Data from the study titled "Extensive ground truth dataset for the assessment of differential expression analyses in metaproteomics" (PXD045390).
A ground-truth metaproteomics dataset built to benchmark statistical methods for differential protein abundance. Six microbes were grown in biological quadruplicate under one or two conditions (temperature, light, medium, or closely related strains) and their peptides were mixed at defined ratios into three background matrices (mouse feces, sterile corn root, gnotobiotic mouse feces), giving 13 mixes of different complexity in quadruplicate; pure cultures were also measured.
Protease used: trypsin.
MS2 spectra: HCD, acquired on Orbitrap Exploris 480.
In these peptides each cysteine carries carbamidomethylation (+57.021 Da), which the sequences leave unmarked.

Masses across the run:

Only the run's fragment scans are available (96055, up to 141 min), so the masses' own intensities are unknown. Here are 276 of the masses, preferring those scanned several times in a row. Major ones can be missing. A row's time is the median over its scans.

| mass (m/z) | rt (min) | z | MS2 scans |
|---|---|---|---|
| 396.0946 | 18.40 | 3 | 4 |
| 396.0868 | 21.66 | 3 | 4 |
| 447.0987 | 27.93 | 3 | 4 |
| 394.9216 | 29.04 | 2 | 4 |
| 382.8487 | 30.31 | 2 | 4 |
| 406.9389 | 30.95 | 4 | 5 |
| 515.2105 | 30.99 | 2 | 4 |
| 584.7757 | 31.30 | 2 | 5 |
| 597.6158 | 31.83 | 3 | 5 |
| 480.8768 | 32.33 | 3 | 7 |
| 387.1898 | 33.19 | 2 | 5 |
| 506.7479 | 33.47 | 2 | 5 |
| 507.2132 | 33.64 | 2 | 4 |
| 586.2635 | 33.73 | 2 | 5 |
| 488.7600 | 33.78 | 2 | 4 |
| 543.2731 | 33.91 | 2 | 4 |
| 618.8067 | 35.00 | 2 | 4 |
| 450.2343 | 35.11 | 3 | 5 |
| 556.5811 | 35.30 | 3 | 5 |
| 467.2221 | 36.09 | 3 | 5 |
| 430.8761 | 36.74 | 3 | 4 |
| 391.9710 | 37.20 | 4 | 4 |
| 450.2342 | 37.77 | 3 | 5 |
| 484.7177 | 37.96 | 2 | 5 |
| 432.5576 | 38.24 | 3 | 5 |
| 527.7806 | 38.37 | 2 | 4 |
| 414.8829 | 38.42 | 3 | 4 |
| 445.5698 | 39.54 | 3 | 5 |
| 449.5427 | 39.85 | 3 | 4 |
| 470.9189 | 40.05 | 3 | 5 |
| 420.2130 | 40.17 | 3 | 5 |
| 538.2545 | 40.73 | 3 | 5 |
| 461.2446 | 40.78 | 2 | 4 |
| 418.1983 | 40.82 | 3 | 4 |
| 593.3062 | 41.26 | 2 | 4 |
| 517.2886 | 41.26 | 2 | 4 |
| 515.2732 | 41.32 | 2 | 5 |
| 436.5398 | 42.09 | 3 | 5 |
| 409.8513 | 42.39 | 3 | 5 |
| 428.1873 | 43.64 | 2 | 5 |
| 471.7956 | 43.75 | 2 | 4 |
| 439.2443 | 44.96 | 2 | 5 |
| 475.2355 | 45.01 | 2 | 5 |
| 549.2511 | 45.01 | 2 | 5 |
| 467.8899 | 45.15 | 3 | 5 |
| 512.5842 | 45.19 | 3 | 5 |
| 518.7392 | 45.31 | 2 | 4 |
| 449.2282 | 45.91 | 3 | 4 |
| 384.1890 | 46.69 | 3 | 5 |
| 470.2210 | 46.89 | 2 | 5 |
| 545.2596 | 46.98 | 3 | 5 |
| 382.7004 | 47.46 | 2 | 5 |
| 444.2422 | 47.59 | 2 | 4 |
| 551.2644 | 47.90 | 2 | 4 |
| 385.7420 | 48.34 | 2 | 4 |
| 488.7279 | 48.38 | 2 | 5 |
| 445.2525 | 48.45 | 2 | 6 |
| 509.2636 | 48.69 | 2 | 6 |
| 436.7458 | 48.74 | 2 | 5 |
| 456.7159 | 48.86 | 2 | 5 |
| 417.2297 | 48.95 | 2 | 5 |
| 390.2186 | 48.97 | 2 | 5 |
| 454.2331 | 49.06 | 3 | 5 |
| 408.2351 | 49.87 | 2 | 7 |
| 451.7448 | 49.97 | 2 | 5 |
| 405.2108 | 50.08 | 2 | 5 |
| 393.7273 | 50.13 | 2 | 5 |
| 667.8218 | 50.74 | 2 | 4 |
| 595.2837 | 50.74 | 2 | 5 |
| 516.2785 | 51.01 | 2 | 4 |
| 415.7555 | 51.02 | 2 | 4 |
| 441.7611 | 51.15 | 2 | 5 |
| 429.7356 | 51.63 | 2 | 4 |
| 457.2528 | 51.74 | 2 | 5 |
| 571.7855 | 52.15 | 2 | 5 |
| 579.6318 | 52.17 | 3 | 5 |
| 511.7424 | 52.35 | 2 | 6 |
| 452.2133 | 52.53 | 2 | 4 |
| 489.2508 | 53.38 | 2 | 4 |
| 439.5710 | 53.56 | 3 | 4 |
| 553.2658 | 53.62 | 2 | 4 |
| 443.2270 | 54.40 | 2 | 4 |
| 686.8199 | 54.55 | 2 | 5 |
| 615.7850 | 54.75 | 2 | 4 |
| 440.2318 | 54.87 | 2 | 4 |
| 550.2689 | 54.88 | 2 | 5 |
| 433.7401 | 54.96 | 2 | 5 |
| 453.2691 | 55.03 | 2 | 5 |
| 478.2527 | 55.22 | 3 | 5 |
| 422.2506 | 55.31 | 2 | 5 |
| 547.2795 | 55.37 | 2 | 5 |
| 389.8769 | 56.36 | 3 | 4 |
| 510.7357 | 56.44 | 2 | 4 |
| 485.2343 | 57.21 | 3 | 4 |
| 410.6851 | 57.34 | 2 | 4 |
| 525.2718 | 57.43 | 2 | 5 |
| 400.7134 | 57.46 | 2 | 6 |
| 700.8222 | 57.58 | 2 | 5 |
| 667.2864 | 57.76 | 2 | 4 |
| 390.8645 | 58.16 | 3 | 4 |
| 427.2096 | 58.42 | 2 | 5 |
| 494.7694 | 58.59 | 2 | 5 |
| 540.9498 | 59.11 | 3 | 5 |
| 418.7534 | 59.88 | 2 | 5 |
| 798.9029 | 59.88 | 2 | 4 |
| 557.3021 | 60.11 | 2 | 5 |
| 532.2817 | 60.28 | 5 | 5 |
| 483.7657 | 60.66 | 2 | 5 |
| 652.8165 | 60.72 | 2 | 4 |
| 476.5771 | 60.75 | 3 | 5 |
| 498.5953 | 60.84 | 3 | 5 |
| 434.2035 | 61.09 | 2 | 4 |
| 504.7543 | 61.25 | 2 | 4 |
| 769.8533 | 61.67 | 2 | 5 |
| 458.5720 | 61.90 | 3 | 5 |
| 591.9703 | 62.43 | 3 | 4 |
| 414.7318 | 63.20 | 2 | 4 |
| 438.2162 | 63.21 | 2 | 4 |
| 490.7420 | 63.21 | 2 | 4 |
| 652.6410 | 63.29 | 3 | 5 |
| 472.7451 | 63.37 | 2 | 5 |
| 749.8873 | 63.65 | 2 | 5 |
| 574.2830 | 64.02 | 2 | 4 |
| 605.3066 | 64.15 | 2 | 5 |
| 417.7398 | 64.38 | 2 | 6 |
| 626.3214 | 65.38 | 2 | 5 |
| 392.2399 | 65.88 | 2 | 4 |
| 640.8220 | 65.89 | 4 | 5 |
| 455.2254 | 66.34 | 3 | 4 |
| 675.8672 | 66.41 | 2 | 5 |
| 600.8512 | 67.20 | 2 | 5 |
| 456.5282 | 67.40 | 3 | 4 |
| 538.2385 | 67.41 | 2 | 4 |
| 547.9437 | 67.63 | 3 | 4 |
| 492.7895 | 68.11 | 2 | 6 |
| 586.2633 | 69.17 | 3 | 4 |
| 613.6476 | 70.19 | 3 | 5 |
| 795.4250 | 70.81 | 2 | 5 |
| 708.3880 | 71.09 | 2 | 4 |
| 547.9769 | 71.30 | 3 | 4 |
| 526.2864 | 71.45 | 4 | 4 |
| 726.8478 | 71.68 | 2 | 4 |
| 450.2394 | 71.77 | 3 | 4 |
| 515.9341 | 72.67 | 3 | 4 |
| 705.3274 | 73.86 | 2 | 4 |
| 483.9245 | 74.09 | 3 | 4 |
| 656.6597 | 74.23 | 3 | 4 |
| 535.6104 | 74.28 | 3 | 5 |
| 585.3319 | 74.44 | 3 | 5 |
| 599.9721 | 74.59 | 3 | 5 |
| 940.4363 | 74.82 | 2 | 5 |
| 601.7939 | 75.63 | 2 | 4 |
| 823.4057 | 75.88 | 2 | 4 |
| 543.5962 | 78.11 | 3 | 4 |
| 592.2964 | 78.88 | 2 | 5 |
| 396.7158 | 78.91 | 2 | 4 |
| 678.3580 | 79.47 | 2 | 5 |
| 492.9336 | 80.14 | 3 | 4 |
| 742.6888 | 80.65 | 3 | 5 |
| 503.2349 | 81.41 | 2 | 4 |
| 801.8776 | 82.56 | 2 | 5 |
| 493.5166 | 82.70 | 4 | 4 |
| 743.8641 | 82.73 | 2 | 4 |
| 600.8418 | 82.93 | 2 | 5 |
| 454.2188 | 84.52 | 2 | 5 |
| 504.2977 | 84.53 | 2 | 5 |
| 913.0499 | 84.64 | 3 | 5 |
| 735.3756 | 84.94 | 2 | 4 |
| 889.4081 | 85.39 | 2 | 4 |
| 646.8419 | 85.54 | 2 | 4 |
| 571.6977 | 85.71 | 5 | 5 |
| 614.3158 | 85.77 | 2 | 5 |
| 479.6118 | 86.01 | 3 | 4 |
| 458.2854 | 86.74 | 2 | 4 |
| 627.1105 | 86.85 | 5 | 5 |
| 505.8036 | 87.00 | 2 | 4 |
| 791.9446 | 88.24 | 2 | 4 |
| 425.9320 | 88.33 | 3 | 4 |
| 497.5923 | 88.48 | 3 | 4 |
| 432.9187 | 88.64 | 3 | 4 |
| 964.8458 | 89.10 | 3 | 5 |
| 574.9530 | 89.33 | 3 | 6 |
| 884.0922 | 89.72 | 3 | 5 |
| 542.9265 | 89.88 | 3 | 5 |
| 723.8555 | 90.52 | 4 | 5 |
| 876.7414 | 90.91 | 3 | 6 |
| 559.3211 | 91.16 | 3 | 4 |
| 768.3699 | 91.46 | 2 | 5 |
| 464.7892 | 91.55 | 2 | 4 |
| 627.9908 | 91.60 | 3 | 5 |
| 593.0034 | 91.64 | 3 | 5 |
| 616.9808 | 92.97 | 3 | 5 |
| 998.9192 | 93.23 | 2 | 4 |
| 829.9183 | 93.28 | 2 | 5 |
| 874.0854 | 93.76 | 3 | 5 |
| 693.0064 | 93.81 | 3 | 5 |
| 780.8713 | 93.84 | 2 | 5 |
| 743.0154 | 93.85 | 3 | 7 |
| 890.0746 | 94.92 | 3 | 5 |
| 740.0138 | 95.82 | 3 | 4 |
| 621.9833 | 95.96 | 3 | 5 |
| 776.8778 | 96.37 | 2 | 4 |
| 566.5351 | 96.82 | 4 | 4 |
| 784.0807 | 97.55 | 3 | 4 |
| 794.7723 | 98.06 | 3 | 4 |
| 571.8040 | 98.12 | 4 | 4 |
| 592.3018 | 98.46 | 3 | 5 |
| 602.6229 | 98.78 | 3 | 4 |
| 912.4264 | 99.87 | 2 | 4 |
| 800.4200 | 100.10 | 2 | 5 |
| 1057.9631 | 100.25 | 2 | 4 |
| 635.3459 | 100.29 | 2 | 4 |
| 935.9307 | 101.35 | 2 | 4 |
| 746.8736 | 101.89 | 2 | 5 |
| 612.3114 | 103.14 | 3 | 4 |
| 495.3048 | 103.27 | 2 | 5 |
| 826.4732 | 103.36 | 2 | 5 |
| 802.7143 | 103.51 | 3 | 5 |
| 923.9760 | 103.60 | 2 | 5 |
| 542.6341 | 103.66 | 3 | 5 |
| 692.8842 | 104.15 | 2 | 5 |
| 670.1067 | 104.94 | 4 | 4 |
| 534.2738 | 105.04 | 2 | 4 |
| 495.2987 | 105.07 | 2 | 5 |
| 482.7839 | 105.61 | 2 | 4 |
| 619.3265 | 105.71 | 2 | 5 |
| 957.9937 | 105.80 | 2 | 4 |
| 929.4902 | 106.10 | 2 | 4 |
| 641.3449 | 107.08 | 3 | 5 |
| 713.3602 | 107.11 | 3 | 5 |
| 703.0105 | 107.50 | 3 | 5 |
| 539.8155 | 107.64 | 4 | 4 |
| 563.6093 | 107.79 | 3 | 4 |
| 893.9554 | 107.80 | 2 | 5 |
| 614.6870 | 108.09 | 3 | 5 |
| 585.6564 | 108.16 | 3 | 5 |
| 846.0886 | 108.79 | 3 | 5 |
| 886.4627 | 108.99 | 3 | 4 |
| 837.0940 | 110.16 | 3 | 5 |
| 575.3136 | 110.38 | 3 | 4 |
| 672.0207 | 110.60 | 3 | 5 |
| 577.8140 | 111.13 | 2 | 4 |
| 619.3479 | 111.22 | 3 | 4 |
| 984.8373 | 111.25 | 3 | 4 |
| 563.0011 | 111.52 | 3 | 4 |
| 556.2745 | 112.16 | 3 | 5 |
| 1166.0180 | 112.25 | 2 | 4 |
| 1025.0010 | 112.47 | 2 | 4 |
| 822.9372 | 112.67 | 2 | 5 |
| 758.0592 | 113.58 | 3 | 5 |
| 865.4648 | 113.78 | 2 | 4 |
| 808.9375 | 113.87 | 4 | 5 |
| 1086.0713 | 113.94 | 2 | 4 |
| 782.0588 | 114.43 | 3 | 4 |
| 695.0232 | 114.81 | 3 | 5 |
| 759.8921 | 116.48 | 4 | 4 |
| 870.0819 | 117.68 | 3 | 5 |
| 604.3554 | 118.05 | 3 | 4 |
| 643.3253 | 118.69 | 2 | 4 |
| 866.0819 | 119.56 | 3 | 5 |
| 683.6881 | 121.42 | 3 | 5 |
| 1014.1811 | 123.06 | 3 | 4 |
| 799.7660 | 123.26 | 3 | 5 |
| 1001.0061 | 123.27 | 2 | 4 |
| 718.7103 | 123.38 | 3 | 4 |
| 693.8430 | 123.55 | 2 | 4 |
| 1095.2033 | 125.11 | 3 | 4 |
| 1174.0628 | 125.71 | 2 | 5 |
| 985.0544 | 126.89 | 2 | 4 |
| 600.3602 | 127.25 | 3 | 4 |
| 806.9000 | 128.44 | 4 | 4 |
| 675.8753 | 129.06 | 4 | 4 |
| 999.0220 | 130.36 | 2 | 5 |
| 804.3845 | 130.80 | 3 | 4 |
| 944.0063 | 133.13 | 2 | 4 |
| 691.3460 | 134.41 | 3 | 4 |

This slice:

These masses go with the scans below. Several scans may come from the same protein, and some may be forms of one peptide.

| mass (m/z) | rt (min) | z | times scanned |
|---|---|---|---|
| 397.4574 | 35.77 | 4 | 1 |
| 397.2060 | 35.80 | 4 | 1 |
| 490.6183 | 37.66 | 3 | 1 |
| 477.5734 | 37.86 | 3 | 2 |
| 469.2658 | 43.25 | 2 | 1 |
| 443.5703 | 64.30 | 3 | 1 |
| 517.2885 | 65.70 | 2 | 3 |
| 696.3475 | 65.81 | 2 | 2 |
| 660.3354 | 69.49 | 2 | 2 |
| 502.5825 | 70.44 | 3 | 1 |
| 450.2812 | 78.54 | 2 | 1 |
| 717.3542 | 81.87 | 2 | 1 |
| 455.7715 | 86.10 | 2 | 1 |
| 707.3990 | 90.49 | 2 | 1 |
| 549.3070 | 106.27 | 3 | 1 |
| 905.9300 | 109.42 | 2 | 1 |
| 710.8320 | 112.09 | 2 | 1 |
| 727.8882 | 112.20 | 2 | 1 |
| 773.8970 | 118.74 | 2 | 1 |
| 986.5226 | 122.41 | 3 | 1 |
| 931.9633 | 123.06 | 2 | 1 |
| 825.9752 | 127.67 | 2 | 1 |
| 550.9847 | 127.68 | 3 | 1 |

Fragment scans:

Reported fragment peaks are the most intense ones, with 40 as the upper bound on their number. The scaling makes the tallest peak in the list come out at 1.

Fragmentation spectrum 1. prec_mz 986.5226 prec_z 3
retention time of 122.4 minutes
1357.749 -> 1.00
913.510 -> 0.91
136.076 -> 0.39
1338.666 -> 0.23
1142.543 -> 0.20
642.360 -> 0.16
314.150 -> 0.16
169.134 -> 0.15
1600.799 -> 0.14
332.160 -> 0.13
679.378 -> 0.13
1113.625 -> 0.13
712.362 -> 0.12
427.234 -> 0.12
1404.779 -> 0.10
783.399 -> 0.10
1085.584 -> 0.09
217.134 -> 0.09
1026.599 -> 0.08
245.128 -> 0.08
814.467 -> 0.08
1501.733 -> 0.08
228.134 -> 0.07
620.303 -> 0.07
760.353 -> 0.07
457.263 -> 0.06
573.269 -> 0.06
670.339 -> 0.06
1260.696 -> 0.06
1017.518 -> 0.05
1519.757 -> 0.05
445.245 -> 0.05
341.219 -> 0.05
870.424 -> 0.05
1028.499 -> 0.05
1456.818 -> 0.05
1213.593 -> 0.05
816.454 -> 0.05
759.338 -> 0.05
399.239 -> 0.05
Rank 1: LGAQGDGIASSAGGPVYVPFSLPGETVAIAR
Confidence: 90%
Source protein: 23S rRNA (Uracil-5-)-methyltransferase (rumA, Q1MKN8, Rhizobium johnstonii)
Fragment annotation: 816.454 [y8], 913.510 [y9], 457.263 [y9^2], 1026.599 [y10], 1113.625 [y11], 1260.696 [y12], 1357.749 [y13], 679.378 [y13^2], 1456.818 [y14], 427.234 [b5], 712.362 [b8], 783.399 [b9], 870.424 [b10], 1028.499 [b12], 1142.543 [b14], 1338.666 [b16], 1501.733 [b17], 1600.799 [b18], 399.239 [a5], 217.134 [internal-PF-28], 245.128 [internal-PF], 314.150 [internal-PFS-18], 332.160 [internal-PFS], 445.245 [internal-PFSL], 136.076 [imm. Y]

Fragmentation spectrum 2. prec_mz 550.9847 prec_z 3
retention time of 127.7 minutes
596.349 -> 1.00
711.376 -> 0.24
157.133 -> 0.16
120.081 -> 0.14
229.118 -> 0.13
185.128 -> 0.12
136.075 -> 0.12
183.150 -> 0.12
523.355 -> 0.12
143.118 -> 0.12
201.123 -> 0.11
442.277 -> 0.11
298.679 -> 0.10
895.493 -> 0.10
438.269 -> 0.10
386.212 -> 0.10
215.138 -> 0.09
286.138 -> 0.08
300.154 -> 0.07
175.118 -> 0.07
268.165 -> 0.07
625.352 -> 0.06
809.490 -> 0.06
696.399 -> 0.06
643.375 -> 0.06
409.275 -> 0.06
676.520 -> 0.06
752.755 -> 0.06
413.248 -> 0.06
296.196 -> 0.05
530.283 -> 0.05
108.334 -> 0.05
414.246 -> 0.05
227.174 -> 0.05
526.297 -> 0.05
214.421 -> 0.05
Rank 1: LTVTDLLALDPLNPR
Confidence: 99%
Source protein: Uncharacterized protein (RL4110, Q1MBT4, Rhizobium johnstonii)
Fragment annotation: 175.118 [y1], 386.212 [y3], 596.349 [y5], 298.679 [y5^2], 711.376 [y6], 895.493 [y8], 215.138 [b2], 530.283 [b5], 643.375 [b6], 296.196 [b3-18], 625.352 [b6-18], 809.490 [b8-18], 157.133 [internal-LA-28], 185.128 [internal-LA], 201.123 [internal-TV], 227.174 [internal-LL], 229.118 [internal-DL], 300.154 [internal-ALD]

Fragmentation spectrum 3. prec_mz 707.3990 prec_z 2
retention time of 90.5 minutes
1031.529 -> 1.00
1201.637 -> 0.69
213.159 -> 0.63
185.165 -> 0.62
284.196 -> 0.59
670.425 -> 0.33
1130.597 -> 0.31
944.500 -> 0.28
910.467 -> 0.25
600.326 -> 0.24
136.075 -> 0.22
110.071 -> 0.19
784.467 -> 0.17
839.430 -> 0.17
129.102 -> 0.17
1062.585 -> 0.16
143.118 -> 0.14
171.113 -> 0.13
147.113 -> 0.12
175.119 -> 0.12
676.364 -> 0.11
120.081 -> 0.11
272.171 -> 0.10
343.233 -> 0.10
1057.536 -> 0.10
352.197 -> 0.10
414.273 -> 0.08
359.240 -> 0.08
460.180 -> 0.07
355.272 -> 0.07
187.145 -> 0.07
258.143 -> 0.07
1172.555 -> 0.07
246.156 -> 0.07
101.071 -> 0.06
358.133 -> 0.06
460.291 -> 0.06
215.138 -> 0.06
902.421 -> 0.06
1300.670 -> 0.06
Rank 1: IVAVSCNPLTLAR
Confidence: 99%
Source protein: 23S rRNA (Uracil-5-)-methyltransferase (rumA, Q1MKN8, Rhizobium johnstonii)
Fragment annotation: 175.119 [y1], 246.156 [y2], 359.240 [y3], 460.291 [y4], 670.425 [y6], 784.467 [y7], 944.500 [y8], 1031.529 [y9], 1130.597 [y10], 1201.637 [y11], 213.159 [b2], 284.196 [b3], 185.165 [a2], 143.118 [internal-VA-28], 171.113 [internal-VA], 187.145 [internal-LT-28], 215.138 [internal-LT], 258.143 [internal-AVS]
Likely also present: AGNDFAYFDAPVK (2+), giving 147.113 [y1], 343.233 [y3], 358.133 [b4], 414.273 [y4], 676.364 [y6], 839.430 [y7], 910.467 [y8], 1057.536 [y9], 1172.555 [y10]

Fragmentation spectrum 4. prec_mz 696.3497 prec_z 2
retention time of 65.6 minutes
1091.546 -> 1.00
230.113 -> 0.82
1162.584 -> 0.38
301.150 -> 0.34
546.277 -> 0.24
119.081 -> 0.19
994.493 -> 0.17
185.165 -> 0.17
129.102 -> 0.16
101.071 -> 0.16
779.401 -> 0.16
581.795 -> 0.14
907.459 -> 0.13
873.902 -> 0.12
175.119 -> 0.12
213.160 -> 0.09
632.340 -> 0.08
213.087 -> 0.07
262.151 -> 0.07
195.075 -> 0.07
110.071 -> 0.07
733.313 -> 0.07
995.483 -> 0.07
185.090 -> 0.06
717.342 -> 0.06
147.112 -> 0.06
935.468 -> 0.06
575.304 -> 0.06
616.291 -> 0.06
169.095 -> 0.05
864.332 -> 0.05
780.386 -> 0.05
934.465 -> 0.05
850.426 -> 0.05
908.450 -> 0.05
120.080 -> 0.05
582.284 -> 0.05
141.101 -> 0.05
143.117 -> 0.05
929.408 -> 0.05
Rank 1: TQAPSGAGFALESR
Confidence: 99%
Source protein: Uncharacterized protein (RL4110, Q1MBT4, Rhizobium johnstonii)
Fragment annotation: 175.119 [y1], 262.151 [y2], 779.401 [y7], 907.459 [y9], 994.493 [y10], 1091.546 [y11], 546.277 [y11^2], 1162.584 [y12], 581.795 [y12^2], 230.113 [b2], 301.150 [b3], 213.087 [b2-17], 141.101 [internal-AP-28], 169.095 [internal-AP], 185.090 [internal-PS], 101.071 [imm. Q], 120.080 [imm. F]

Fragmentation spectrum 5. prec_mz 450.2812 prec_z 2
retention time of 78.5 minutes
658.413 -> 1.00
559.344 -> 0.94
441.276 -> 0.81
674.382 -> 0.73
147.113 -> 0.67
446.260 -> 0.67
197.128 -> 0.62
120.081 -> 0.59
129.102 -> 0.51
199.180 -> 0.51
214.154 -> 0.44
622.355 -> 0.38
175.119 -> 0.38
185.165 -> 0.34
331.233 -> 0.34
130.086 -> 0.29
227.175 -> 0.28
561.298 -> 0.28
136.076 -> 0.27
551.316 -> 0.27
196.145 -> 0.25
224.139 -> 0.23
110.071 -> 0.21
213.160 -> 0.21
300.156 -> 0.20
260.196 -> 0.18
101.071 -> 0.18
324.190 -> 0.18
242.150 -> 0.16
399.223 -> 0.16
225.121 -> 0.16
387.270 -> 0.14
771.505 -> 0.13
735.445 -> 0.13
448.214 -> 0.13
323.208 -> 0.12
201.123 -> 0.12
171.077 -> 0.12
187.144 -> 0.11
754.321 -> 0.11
Rank 1: QLVIDALK
Confidence: 50%
Other contenders: QLVLDALK - 50%
Leucine and isoleucine cannot be told apart here.
Source protein: 23S rRNA (Uracil-5-)-methyltransferase (rumA, Q1MKN8, Rhizobium johnstonii)
Fragment annotation under the best match: 147.113 [y1], 260.196 [y2], 331.233 [y3], 446.260 [y4], 559.344 [y5], 658.413 [y6], 771.505 [y7], 242.150 [b2], 129.102 [y1-18], 130.086 [y1-17], 224.139 [b2-18], 225.121 [b2-17], 323.208 [b3-18], 324.190 [b3-17], 551.316 [b5-18], 622.355 [b6-18], 735.445 [b7-18], 101.071 [a1], 214.154 [a2], 441.276 [precursor-18^2], 185.165 [internal-LV-28], 213.160 [internal-LV], 300.156 [internal-IDA], 399.223 [internal-VIDA]

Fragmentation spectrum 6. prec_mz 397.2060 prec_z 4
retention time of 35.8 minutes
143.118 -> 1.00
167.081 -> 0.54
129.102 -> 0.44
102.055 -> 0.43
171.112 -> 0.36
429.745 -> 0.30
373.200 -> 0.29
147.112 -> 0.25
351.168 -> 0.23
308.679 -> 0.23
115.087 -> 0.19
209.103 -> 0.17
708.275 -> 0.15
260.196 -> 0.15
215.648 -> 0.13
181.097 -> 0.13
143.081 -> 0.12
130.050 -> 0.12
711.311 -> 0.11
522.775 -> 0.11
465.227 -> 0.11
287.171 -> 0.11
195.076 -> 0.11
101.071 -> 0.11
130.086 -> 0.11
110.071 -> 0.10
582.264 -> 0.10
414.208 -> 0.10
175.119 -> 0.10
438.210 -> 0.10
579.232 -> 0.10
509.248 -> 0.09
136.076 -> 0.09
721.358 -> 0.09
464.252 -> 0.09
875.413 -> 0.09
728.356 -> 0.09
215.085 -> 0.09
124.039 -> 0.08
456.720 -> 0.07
Rank 1: QREQGEIEGEVRR
Confidence: 98%
Source protein: DUF4164 family protein (RL4005, Q1MC37, Rhizobium johnstonii)
Fragment annotation: 175.119 [y1], 215.648 [y3^2], 308.679 [y5^2], 373.200 [y6^2], 429.745 [y7^2], 522.775 [y9^2], 414.208 [b3], 582.264 [b5-17], 711.311 [b6-17], 101.071 [a1], 102.055 [imm. E]

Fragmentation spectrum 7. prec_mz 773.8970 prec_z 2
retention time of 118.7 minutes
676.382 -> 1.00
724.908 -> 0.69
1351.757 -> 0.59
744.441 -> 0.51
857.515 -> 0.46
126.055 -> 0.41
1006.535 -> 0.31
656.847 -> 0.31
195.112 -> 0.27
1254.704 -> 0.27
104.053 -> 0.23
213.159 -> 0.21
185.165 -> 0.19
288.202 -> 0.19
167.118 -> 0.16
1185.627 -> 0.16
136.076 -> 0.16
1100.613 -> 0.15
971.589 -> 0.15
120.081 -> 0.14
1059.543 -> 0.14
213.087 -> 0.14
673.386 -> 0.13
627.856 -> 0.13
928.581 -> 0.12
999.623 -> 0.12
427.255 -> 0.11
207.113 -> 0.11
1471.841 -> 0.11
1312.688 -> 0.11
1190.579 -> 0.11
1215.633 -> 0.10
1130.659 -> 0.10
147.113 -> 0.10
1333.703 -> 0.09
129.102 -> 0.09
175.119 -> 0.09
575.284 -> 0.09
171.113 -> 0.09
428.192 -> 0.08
Rank 1: FSPDGWLALNDLAK
Confidence: 90%
Source protein: Uncharacterized protein (RL4110, Q1MBT4, Rhizobium johnstonii)
Fragment annotation: 147.113 [y1], 673.386 [y6], 857.515 [y8], 1100.613 [y10], 1215.633 [y11], 1312.688 [y12], 656.847 [y12^2], 129.102 [y1-18], 207.113 [a2], 120.081 [imm. F]

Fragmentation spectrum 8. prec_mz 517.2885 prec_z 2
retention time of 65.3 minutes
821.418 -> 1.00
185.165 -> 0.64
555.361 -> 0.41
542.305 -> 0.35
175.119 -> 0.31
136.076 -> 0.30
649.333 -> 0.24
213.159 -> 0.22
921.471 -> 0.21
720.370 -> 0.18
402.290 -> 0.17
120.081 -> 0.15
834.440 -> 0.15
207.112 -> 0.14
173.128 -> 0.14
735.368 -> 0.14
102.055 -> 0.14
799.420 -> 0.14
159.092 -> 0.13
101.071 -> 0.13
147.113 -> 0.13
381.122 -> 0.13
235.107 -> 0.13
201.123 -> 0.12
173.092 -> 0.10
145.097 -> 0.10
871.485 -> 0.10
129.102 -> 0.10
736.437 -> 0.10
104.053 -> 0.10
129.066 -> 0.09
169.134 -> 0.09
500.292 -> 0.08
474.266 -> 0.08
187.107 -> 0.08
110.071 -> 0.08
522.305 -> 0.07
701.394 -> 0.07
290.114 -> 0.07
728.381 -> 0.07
Rank 1: LVTAMETIR
Confidence: 99%
Source protein: DUF4164 family protein (RL4005, Q1MC37, Rhizobium johnstonii)
Fragment annotation: 175.119 [y1], 649.333 [y5], 720.370 [y6], 821.418 [y7], 213.159 [b2], 185.165 [a2], 102.055 [imm. E], 104.053 [imm. M]

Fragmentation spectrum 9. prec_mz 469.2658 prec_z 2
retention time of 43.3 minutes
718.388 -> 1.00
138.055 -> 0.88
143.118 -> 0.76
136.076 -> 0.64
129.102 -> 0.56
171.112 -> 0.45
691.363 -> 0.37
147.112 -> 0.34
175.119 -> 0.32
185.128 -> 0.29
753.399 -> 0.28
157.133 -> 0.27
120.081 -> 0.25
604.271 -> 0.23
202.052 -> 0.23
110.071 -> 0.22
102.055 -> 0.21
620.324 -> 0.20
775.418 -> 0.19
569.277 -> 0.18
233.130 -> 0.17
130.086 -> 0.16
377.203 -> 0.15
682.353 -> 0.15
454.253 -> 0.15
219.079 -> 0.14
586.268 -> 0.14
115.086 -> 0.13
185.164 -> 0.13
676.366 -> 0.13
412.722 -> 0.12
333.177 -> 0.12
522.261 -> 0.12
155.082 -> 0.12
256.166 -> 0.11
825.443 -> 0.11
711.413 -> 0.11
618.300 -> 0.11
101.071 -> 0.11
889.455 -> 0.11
Rank 1: LAALDHAAR
Confidence: 99%
Source protein: 23S rRNA (Uracil-5-)-methyltransferase (rumA, Q1MKN8, Rhizobium johnstonii)
Fragment annotation: 175.119 [y1], 454.253 [y4], 569.277 [y5], 753.399 [y7], 377.203 [y7^2], 412.722 [y8^2], 185.128 [b2], 256.166 [b3], 157.133 [a2], 110.071 [imm. H]

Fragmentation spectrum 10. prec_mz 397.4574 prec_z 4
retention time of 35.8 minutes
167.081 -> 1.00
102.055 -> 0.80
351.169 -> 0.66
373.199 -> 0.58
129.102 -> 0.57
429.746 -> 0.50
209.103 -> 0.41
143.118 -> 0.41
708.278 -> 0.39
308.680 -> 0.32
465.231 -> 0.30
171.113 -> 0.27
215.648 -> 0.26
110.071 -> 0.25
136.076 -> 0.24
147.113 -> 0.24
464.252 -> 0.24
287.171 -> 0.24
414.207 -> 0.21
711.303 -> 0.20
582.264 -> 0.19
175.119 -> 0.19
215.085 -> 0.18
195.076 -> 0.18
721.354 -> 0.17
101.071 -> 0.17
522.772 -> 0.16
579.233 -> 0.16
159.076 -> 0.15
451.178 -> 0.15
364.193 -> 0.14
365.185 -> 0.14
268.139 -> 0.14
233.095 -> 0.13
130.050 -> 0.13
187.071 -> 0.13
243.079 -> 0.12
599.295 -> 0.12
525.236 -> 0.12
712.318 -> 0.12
Rank 1: QREQGEIEGEVRR via the M+1 peak
Confidence: 99%
Source protein: DUF4164 family protein (RL4005, Q1MC37, Rhizobium johnstonii)
Fragment annotation: 175.119 [y1], 215.648 [y3^2], 308.680 [y5^2], 373.199 [y6^2], 429.746 [y7^2], 522.772 [y9^2], 414.207 [b3], 599.295 [b5], 364.193 [y6-18^2], 268.139 [b2-17], 525.236 [b4-17], 582.264 [b5-17], 711.303 [b6-17], 101.071 [a1], 102.055 [imm. E]

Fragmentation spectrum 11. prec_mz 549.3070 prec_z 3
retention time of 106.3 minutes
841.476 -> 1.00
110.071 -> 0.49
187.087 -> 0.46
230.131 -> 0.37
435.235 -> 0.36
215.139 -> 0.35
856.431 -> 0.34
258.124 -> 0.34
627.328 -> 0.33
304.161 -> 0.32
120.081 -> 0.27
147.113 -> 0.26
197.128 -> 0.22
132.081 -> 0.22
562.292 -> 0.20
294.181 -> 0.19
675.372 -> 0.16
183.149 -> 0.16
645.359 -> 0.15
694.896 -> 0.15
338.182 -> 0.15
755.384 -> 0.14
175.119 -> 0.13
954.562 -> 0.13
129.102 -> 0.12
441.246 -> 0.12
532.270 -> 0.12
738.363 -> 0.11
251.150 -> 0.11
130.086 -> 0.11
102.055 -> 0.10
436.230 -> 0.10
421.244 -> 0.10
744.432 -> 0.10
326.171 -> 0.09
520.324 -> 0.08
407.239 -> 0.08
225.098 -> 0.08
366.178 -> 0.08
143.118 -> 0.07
Rank 1: AWPISHIPVLIDER
Confidence: 99%
Source protein: Uncharacterized protein (RL4110, Q1MBT4, Rhizobium johnstonii)
Fragment annotation: 175.119 [y1], 304.161 [y2], 532.270 [y4], 645.359 [y5], 744.432 [y6], 841.476 [y7], 421.244 [y7^2], 954.562 [y8], 694.896 [y12^2], 258.124 [b2], 230.131 [a2], 197.128 [internal-PV], 225.098 [internal-SH], 251.150 [internal-HI], 338.182 [internal-ISH], 435.235 [internal-PISH], 102.055 [imm. E], 110.071 [imm. H]

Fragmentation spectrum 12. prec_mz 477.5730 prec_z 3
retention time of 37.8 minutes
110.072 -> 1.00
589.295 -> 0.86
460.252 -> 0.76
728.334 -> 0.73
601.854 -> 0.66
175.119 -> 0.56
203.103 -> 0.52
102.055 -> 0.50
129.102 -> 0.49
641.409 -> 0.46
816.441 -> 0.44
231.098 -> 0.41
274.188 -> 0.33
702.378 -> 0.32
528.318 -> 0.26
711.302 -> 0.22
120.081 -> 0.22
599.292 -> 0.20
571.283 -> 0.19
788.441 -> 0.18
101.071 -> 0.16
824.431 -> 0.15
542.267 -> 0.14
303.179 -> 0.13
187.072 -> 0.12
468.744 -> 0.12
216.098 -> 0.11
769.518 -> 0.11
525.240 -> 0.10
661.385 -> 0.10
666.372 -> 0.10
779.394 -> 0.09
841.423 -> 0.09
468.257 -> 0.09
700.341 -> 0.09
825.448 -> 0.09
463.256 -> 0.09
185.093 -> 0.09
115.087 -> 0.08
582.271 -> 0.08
Rank 1: QREQGEIEGEVR via the M+1 peak
Confidence: 99%
Source protein: DUF4164 family protein (RL4005, Q1MC37, Rhizobium johnstonii)
Fragment annotation: 175.119 [y1], 274.188 [y2], 460.252 [y4], 589.295 [y5], 702.378 [y6], 542.267 [b4], 599.292 [b5], 728.334 [b6], 841.423 [b7], 571.283 [y5-18], 525.240 [b4-17], 711.302 [b6-17], 101.071 [a1], 700.341 [a6], 187.072 [internal-GE], 102.055 [imm. E]

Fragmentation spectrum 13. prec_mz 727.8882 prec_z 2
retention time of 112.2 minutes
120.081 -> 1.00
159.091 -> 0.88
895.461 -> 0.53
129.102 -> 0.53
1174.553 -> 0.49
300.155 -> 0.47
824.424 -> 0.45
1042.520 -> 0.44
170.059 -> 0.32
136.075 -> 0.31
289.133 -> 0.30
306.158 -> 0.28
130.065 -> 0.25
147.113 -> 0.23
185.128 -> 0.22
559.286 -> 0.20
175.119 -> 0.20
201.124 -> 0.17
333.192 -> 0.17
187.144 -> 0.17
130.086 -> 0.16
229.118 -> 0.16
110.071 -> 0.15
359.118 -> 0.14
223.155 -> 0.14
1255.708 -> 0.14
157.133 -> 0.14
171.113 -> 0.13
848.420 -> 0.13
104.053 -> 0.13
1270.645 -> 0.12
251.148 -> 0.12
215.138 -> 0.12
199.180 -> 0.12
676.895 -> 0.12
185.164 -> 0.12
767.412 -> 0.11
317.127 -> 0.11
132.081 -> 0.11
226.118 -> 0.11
Rank 1: IADLFAGSGTFSLR
Confidence: 99%
Source protein: 23S rRNA (Uracil-5-)-methyltransferase (rumA, Q1MKN8, Rhizobium johnstonii)
Fragment annotation: 175.119 [y1], 824.424 [y8], 895.461 [y9], 1270.645 [y12], 185.128 [b2], 300.155 [b3], 157.133 [a2], 120.081 [imm. F]

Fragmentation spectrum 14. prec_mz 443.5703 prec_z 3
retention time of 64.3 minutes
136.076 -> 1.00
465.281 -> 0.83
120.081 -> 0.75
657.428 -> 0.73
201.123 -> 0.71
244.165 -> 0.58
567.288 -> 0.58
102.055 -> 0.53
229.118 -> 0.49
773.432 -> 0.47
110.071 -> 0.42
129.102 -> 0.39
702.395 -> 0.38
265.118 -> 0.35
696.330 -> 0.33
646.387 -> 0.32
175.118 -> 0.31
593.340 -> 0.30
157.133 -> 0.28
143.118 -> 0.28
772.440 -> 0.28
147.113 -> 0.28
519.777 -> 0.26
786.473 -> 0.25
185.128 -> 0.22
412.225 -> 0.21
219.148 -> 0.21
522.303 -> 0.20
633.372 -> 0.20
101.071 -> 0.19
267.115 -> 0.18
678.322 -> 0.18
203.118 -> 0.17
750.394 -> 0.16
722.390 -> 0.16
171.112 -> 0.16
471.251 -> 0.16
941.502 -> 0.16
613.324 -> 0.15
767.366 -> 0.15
Rank 1: HTLLPAEGSFTR
Confidence: 90%
Source protein: Uncharacterized protein (RL4110, Q1MBT4, Rhizobium johnstonii)
Fragment annotation: 175.118 [y1], 567.288 [y5], 696.330 [y6], 767.366 [y7], 465.281 [b4], 633.372 [b6], 203.118 [y3-18^2], 678.322 [y6-18], 102.055 [imm. E], 110.071 [imm. H], 120.081 [imm. F]

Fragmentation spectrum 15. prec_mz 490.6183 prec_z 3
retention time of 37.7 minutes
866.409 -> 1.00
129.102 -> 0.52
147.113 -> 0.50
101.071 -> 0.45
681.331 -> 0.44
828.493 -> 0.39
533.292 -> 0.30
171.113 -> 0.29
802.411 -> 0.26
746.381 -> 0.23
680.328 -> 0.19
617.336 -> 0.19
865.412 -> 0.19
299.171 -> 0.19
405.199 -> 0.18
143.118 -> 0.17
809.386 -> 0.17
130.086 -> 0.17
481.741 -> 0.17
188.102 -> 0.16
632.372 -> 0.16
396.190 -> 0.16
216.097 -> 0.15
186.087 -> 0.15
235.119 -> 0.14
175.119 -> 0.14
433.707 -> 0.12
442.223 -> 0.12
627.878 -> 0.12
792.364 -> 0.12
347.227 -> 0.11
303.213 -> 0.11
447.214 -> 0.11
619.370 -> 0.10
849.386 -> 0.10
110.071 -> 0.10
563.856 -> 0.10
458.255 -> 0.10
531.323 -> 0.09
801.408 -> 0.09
Rank 1: NTQGLKPVTVEKR
Confidence: 99%
Source protein: 23S rRNA (Uracil-5-)-methyltransferase (rumA, Q1MKN8, Rhizobium johnstonii)
Fragment annotation: 175.119 [y1], 303.213 [y2], 531.323 [y4], 632.372 [y5], 828.493 [y7], 627.878 [y11^2], 216.097 [b2], 619.370 [y11-17^2], 188.102 [a2], 101.071 [imm. Q]
Likely also present: LGQM(ox)GETVK (2+), giving 147.113 [y1], 171.113 [b2], 299.171 [b3], 347.227 [y3], 533.292 [y5], 680.328 [y6], 865.412 [y8]

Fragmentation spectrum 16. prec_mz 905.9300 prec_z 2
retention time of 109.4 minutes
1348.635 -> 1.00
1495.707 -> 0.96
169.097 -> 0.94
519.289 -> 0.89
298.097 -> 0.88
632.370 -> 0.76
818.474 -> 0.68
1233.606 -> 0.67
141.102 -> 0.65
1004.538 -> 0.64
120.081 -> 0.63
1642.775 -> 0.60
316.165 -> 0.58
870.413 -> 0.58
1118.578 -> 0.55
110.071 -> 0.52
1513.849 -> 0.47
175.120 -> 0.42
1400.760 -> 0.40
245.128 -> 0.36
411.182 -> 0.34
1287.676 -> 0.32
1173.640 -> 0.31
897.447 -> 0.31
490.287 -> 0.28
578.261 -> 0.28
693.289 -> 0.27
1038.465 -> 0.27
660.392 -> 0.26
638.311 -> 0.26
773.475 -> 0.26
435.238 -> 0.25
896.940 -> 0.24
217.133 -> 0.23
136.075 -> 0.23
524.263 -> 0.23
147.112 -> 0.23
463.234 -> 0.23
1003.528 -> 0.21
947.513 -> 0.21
Rank 1: APFFDDNGESVLGSSLR
Confidence: 99%
Source protein: Uncharacterized protein (RL4110, Q1MBT4, Rhizobium johnstonii)
Fragment annotation: 175.120 [y1], 519.289 [y5], 632.370 [y6], 818.474 [y8], 947.513 [y9], 1004.538 [y10], 1118.578 [y11], 1233.606 [y12], 1348.635 [y13], 1495.707 [y14], 1642.775 [y15], 870.413 [y16^2], 169.097 [b2], 316.165 [b3], 463.234 [b4], 578.261 [b5], 693.289 [b6], 141.102 [a2], 435.238 [a4], 217.133 [internal-PF-28], 245.128 [internal-PF], 120.081 [imm. F]

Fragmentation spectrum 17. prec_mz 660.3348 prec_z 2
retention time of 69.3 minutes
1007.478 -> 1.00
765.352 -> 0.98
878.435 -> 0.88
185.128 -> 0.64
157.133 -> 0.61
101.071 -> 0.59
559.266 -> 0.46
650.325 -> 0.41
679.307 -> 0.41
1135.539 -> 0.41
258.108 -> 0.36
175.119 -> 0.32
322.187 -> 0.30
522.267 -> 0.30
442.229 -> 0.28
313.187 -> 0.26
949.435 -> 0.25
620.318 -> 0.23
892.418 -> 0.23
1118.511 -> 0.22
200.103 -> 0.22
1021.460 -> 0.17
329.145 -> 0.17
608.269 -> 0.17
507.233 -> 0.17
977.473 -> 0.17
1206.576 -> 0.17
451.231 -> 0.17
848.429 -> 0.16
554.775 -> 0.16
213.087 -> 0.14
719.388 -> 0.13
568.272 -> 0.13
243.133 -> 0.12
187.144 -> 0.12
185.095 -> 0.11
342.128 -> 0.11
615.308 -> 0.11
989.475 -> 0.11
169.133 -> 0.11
Rank 1: LAQELDQAEFR
Confidence: 99%
Source protein: DUF4164 family protein (RL4005, Q1MC37, Rhizobium johnstonii)
Fragment annotation: 175.119 [y1], 322.187 [y2], 451.231 [y3], 522.267 [y4], 650.325 [y5], 765.352 [y6], 878.435 [y7], 1007.478 [y8], 1135.539 [y9], 568.272 [y9^2], 1206.576 [y10], 185.128 [b2], 313.187 [b3], 442.229 [b4], 989.475 [y8-18], 1118.511 [y9-17], 559.266 [y9-18^2], 157.133 [a2], 200.103 [internal-AQ], 243.133 [internal-EL], 258.108 [internal-QE], 329.145 [internal-AQE], 101.071 [imm. Q]
Likely also present: DPEEEVLATCR (2+), giving 213.087 [b2], 342.128 [b3], 507.233 [y4], 620.318 [y5], 719.388 [y6], 848.429 [y7], 977.473 [y8]

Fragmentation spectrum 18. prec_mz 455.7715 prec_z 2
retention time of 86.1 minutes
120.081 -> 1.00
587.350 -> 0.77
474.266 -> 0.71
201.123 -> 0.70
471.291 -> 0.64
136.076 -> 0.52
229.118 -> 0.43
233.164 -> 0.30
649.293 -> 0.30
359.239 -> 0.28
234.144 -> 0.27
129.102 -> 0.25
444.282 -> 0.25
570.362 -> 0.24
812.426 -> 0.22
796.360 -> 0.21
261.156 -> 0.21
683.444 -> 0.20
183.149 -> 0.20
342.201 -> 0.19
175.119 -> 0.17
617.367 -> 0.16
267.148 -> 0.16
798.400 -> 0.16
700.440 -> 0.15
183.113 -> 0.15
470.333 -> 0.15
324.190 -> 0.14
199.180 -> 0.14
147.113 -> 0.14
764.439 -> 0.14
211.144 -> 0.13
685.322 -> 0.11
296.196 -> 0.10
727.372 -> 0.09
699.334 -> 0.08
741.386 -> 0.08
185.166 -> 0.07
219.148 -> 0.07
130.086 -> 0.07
Rank 1: (pyro)-QLVIDALR
Confidence: 65%
Other contenders: something else - 35%
Source protein: a variant or close relative of 23S rRNA (Uracil-5-)-methyltransferase (rumA, Q1MKN8, Rhizobium johnstonii), if the peptide is right
Fragment annotation: 175.119 [y1], 359.239 [y3], 474.266 [y4], 587.350 [y5], 324.190 [b3], 296.196 [a3]

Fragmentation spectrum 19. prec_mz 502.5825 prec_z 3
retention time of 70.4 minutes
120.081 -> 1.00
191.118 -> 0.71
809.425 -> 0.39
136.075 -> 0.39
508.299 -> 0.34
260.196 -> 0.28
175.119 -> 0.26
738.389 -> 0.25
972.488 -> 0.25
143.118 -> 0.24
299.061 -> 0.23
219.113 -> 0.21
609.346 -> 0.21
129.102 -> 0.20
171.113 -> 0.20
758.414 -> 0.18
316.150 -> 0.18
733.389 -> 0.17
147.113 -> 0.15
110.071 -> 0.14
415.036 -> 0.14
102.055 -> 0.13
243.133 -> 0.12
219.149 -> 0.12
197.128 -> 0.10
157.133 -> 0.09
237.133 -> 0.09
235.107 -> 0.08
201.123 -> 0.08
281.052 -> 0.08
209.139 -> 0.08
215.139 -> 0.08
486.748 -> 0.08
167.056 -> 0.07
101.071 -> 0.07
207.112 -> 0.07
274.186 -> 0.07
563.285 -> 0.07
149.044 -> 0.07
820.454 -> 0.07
Rank 1: AFSDIYAETPVHR
Confidence: 99%
Source protein: Uncharacterized protein (RL4110, Q1MBT4, Rhizobium johnstonii)
Fragment annotation: 175.119 [y1], 508.299 [y4], 609.346 [y5], 738.389 [y6], 809.425 [y7], 972.488 [y8], 486.748 [y8^2], 219.113 [b2], 191.118 [a2], 197.128 [internal-PV], 207.112 [internal-FS-28], 209.139 [internal-VH-28], 235.107 [internal-FS], 237.133 [internal-VH], 316.150 [internal-SDI], 102.055 [imm. E], 110.071 [imm. H], 120.081 [imm. F], 136.075 [imm. Y]

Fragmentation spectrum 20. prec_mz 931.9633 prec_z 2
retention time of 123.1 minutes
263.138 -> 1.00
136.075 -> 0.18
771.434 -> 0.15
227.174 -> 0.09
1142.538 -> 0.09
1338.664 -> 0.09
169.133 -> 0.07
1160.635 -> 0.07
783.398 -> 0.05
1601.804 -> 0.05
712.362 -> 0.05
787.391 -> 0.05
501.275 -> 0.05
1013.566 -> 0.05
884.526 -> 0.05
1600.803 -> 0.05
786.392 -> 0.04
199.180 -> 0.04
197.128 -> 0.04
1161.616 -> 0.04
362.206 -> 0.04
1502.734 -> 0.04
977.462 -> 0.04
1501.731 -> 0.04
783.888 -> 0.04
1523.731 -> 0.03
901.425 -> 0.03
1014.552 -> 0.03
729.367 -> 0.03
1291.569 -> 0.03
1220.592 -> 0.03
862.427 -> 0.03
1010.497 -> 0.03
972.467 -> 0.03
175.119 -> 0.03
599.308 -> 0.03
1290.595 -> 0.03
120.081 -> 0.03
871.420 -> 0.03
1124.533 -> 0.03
Compared with scan 1, this peptide measures about 1094.63 Da lighter. Shared peaks include scan 1's b8, b9, b14, b16, b17 and b18.
Rank 1: LGAQGDGIASSAGGPVYVPF
Confidence: 90%
Source protein: 23S rRNA (Uracil-5-)-methyltransferase (rumA, Q1MKN8, Rhizobium johnstonii)
Fragment annotation: 263.138 [y2], 362.206 [y3], 712.362 [b8], 783.398 [b9], 1142.538 [b14], 1338.664 [b16], 1501.731 [b17], 1600.803 [b18], 1010.497 [b12-18], 1124.533 [b14-18], 169.133 [internal-PV-28], 197.128 [internal-PV], 120.081 [imm. F], 136.075 [imm. Y], 1502.734 [b17 isotope], 1601.804 [b18 isotope]

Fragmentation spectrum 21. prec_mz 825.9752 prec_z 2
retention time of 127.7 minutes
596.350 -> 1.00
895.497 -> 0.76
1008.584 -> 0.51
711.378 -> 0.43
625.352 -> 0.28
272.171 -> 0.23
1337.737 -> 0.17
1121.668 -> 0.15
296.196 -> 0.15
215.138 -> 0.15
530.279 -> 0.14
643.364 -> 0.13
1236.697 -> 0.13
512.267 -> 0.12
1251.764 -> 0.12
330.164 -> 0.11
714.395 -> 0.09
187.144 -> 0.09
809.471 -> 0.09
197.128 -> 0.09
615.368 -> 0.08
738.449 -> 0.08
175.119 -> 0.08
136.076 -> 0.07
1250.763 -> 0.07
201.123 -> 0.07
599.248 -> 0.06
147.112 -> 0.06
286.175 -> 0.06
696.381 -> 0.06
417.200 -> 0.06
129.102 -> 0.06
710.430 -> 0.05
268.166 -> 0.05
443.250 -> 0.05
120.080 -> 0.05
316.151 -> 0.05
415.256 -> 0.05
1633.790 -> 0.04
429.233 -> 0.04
Same neutral mass as scan 2, in a different charge state and at about the same time. The peaks in common include scan 2's b2, b5, b6, y1, y5, y6 and y8.
Rank 1: LTVTDLLALDPLNPR
Confidence: 99%
Source protein: Uncharacterized protein (RL4110, Q1MBT4, Rhizobium johnstonii)
Fragment annotation: 175.119 [y1], 272.171 [y2], 596.350 [y5], 711.378 [y6], 895.497 [y8], 1008.584 [y9], 1121.668 [y10], 1236.697 [y11], 1337.737 [y12], 215.138 [b2], 415.256 [b4], 530.279 [b5], 643.364 [b6], 197.128 [b2-18], 296.196 [b3-18], 512.267 [b5-18], 625.352 [b6-18], 738.449 [b7-18], 809.471 [b8-18], 187.144 [a2], 615.368 [a6], 201.123 [internal-TV], 316.151 [internal-VTD], 330.164 [internal-TDL], 417.200 [internal-TVTD], 429.233 [internal-VTDL], 443.250 [internal-TDLL]

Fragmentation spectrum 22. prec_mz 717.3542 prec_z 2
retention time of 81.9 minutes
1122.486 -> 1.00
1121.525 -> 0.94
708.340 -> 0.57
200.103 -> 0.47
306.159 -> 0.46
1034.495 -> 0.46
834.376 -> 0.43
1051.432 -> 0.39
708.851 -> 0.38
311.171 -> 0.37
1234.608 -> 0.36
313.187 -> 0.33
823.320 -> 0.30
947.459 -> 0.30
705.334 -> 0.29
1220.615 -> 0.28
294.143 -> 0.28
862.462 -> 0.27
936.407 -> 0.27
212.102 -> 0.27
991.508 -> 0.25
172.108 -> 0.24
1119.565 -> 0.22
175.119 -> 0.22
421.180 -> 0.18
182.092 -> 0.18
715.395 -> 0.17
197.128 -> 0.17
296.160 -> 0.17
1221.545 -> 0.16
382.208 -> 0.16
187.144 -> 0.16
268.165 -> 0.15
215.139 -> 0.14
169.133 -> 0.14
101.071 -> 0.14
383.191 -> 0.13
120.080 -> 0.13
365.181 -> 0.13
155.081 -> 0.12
Rank 1: QAISSLENAVDMR
Confidence: 99%
Source protein: DUF4164 family protein (RL4005, Q1MC37, Rhizobium johnstonii)
Fragment annotation: 175.119 [y1], 306.159 [y2], 705.334 [y6], 834.376 [y7], 947.459 [y8], 1034.495 [y9], 1121.525 [y10], 1234.608 [y11], 200.103 [b2], 313.187 [b3], 182.092 [b2-18], 296.160 [b3-17], 382.208 [b4-18], 383.191 [b4-17], 101.071 [a1], 172.108 [a2]

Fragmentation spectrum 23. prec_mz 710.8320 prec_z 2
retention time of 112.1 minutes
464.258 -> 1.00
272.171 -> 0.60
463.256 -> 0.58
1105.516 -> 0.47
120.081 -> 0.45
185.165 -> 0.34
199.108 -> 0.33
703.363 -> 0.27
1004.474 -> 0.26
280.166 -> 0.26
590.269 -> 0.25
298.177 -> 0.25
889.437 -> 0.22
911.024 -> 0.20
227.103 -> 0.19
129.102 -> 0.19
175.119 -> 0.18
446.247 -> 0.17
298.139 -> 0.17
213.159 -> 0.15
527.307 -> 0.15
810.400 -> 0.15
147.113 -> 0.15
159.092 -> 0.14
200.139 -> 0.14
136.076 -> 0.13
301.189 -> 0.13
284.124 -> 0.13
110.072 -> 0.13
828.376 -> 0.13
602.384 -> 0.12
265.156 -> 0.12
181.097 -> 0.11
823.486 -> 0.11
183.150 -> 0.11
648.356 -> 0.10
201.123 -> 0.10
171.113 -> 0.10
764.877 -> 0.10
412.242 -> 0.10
Rank 1: DSITDWLSSDGPK
Confidence: 99%
Source protein: Uncharacterized protein (RL4110, Q1MBT4, Rhizobium johnstonii)
Fragment annotation: 147.113 [y1], 301.189 [y3], 590.269 [y6], 703.363 [y7], 889.437 [y8], 1004.474 [y9], 1105.516 [y10], 129.102 [y1-18], 298.139 [b3-18], 159.092 [imm. W]

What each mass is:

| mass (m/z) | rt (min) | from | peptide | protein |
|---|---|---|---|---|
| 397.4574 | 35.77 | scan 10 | QREQGEIEGEVRR via the M+1 peak | DUF4164 family protein (Q1MC37) |
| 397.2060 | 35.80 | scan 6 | QREQGEIEGEVRR | DUF4164 family protein (Q1MC37) |
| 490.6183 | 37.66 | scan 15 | NTQGLKPVTVEKR | rumA |
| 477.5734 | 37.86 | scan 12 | QREQGEIEGEVR via the M+1 peak | DUF4164 family protein (Q1MC37) |
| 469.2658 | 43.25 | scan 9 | LAALDHAAR | rumA |
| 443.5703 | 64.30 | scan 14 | HTLLPAEGSFTR | Uncharacterized protein (Q1MBT4) |
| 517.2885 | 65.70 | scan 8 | LVTAMETIR | DUF4164 family protein (Q1MC37) |
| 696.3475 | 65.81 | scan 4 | TQAPSGAGFALESR | Uncharacterized protein (Q1MBT4) |
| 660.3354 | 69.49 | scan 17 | LAQELDQAEFR | DUF4164 family protein (Q1MC37) |
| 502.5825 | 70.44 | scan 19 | AFSDIYAETPVHR | Uncharacterized protein (Q1MBT4) |
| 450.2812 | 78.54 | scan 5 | QLVIDALK (I or L uncertain) | rumA |
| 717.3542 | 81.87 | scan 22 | QAISSLENAVDMR | DUF4164 family protein (Q1MC37) |
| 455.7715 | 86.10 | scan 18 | (pyro)-QLVIDALR (uncertain) | a variant or close relative of rumA, if the peptide is right |
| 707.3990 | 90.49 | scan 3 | IVAVSCNPLTLAR | rumA |
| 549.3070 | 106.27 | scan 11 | AWPISHIPVLIDER | Uncharacterized protein (Q1MBT4) |
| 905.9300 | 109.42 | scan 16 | APFFDDNGESVLGSSLR | Uncharacterized protein (Q1MBT4) |
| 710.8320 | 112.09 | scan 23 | DSITDWLSSDGPK | Uncharacterized protein (Q1MBT4) |
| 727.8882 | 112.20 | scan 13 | IADLFAGSGTFSLR | rumA |
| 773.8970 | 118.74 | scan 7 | FSPDGWLALNDLAK | Uncharacterized protein (Q1MBT4) |
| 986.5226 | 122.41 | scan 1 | LGAQGDGIASSAGGPVYVPFSLPGETVAIAR | rumA |
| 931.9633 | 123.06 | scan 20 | LGAQGDGIASSAGGPVYVPF | rumA |
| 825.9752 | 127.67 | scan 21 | LTVTDLLALDPLNPR | Uncharacterized protein (Q1MBT4) |
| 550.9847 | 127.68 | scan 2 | LTVTDLLALDPLNPR | Uncharacterized protein (Q1MBT4) |

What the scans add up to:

- Scans 1, 3, 5, 9, 13, 15 and 20: 7 peptides of 23S rRNA (Uracil-5-)-methyltransferase (rumA, Q1MKN8, Rhizobium johnstonii). These scans cover residues 11-41, 94-101, 276-289, 306-327 and 369-381 of its 416 residues. Scan 18 may belong here too.
- Scans 2, 4, 7, 11, 14, 16, 19, 21 and 23: 8 peptides of Uncharacterized protein (RL4110, Q1MBT4, Rhizobium johnstonii). These scans cover residues 91-104, 187-200, 206-218, 395-411, 416-428, 507-518, 607-620 and 719-733 of its 805 residues.
- Scans 6, 8, 10, 12, 17 and 22: 5 peptides of DUF4164 family protein (RL4005, Q1MC37, Rhizobium johnstonii). These scans cover residues 16-28, 32-44, 52-62 and 77-85 of its 90 residues.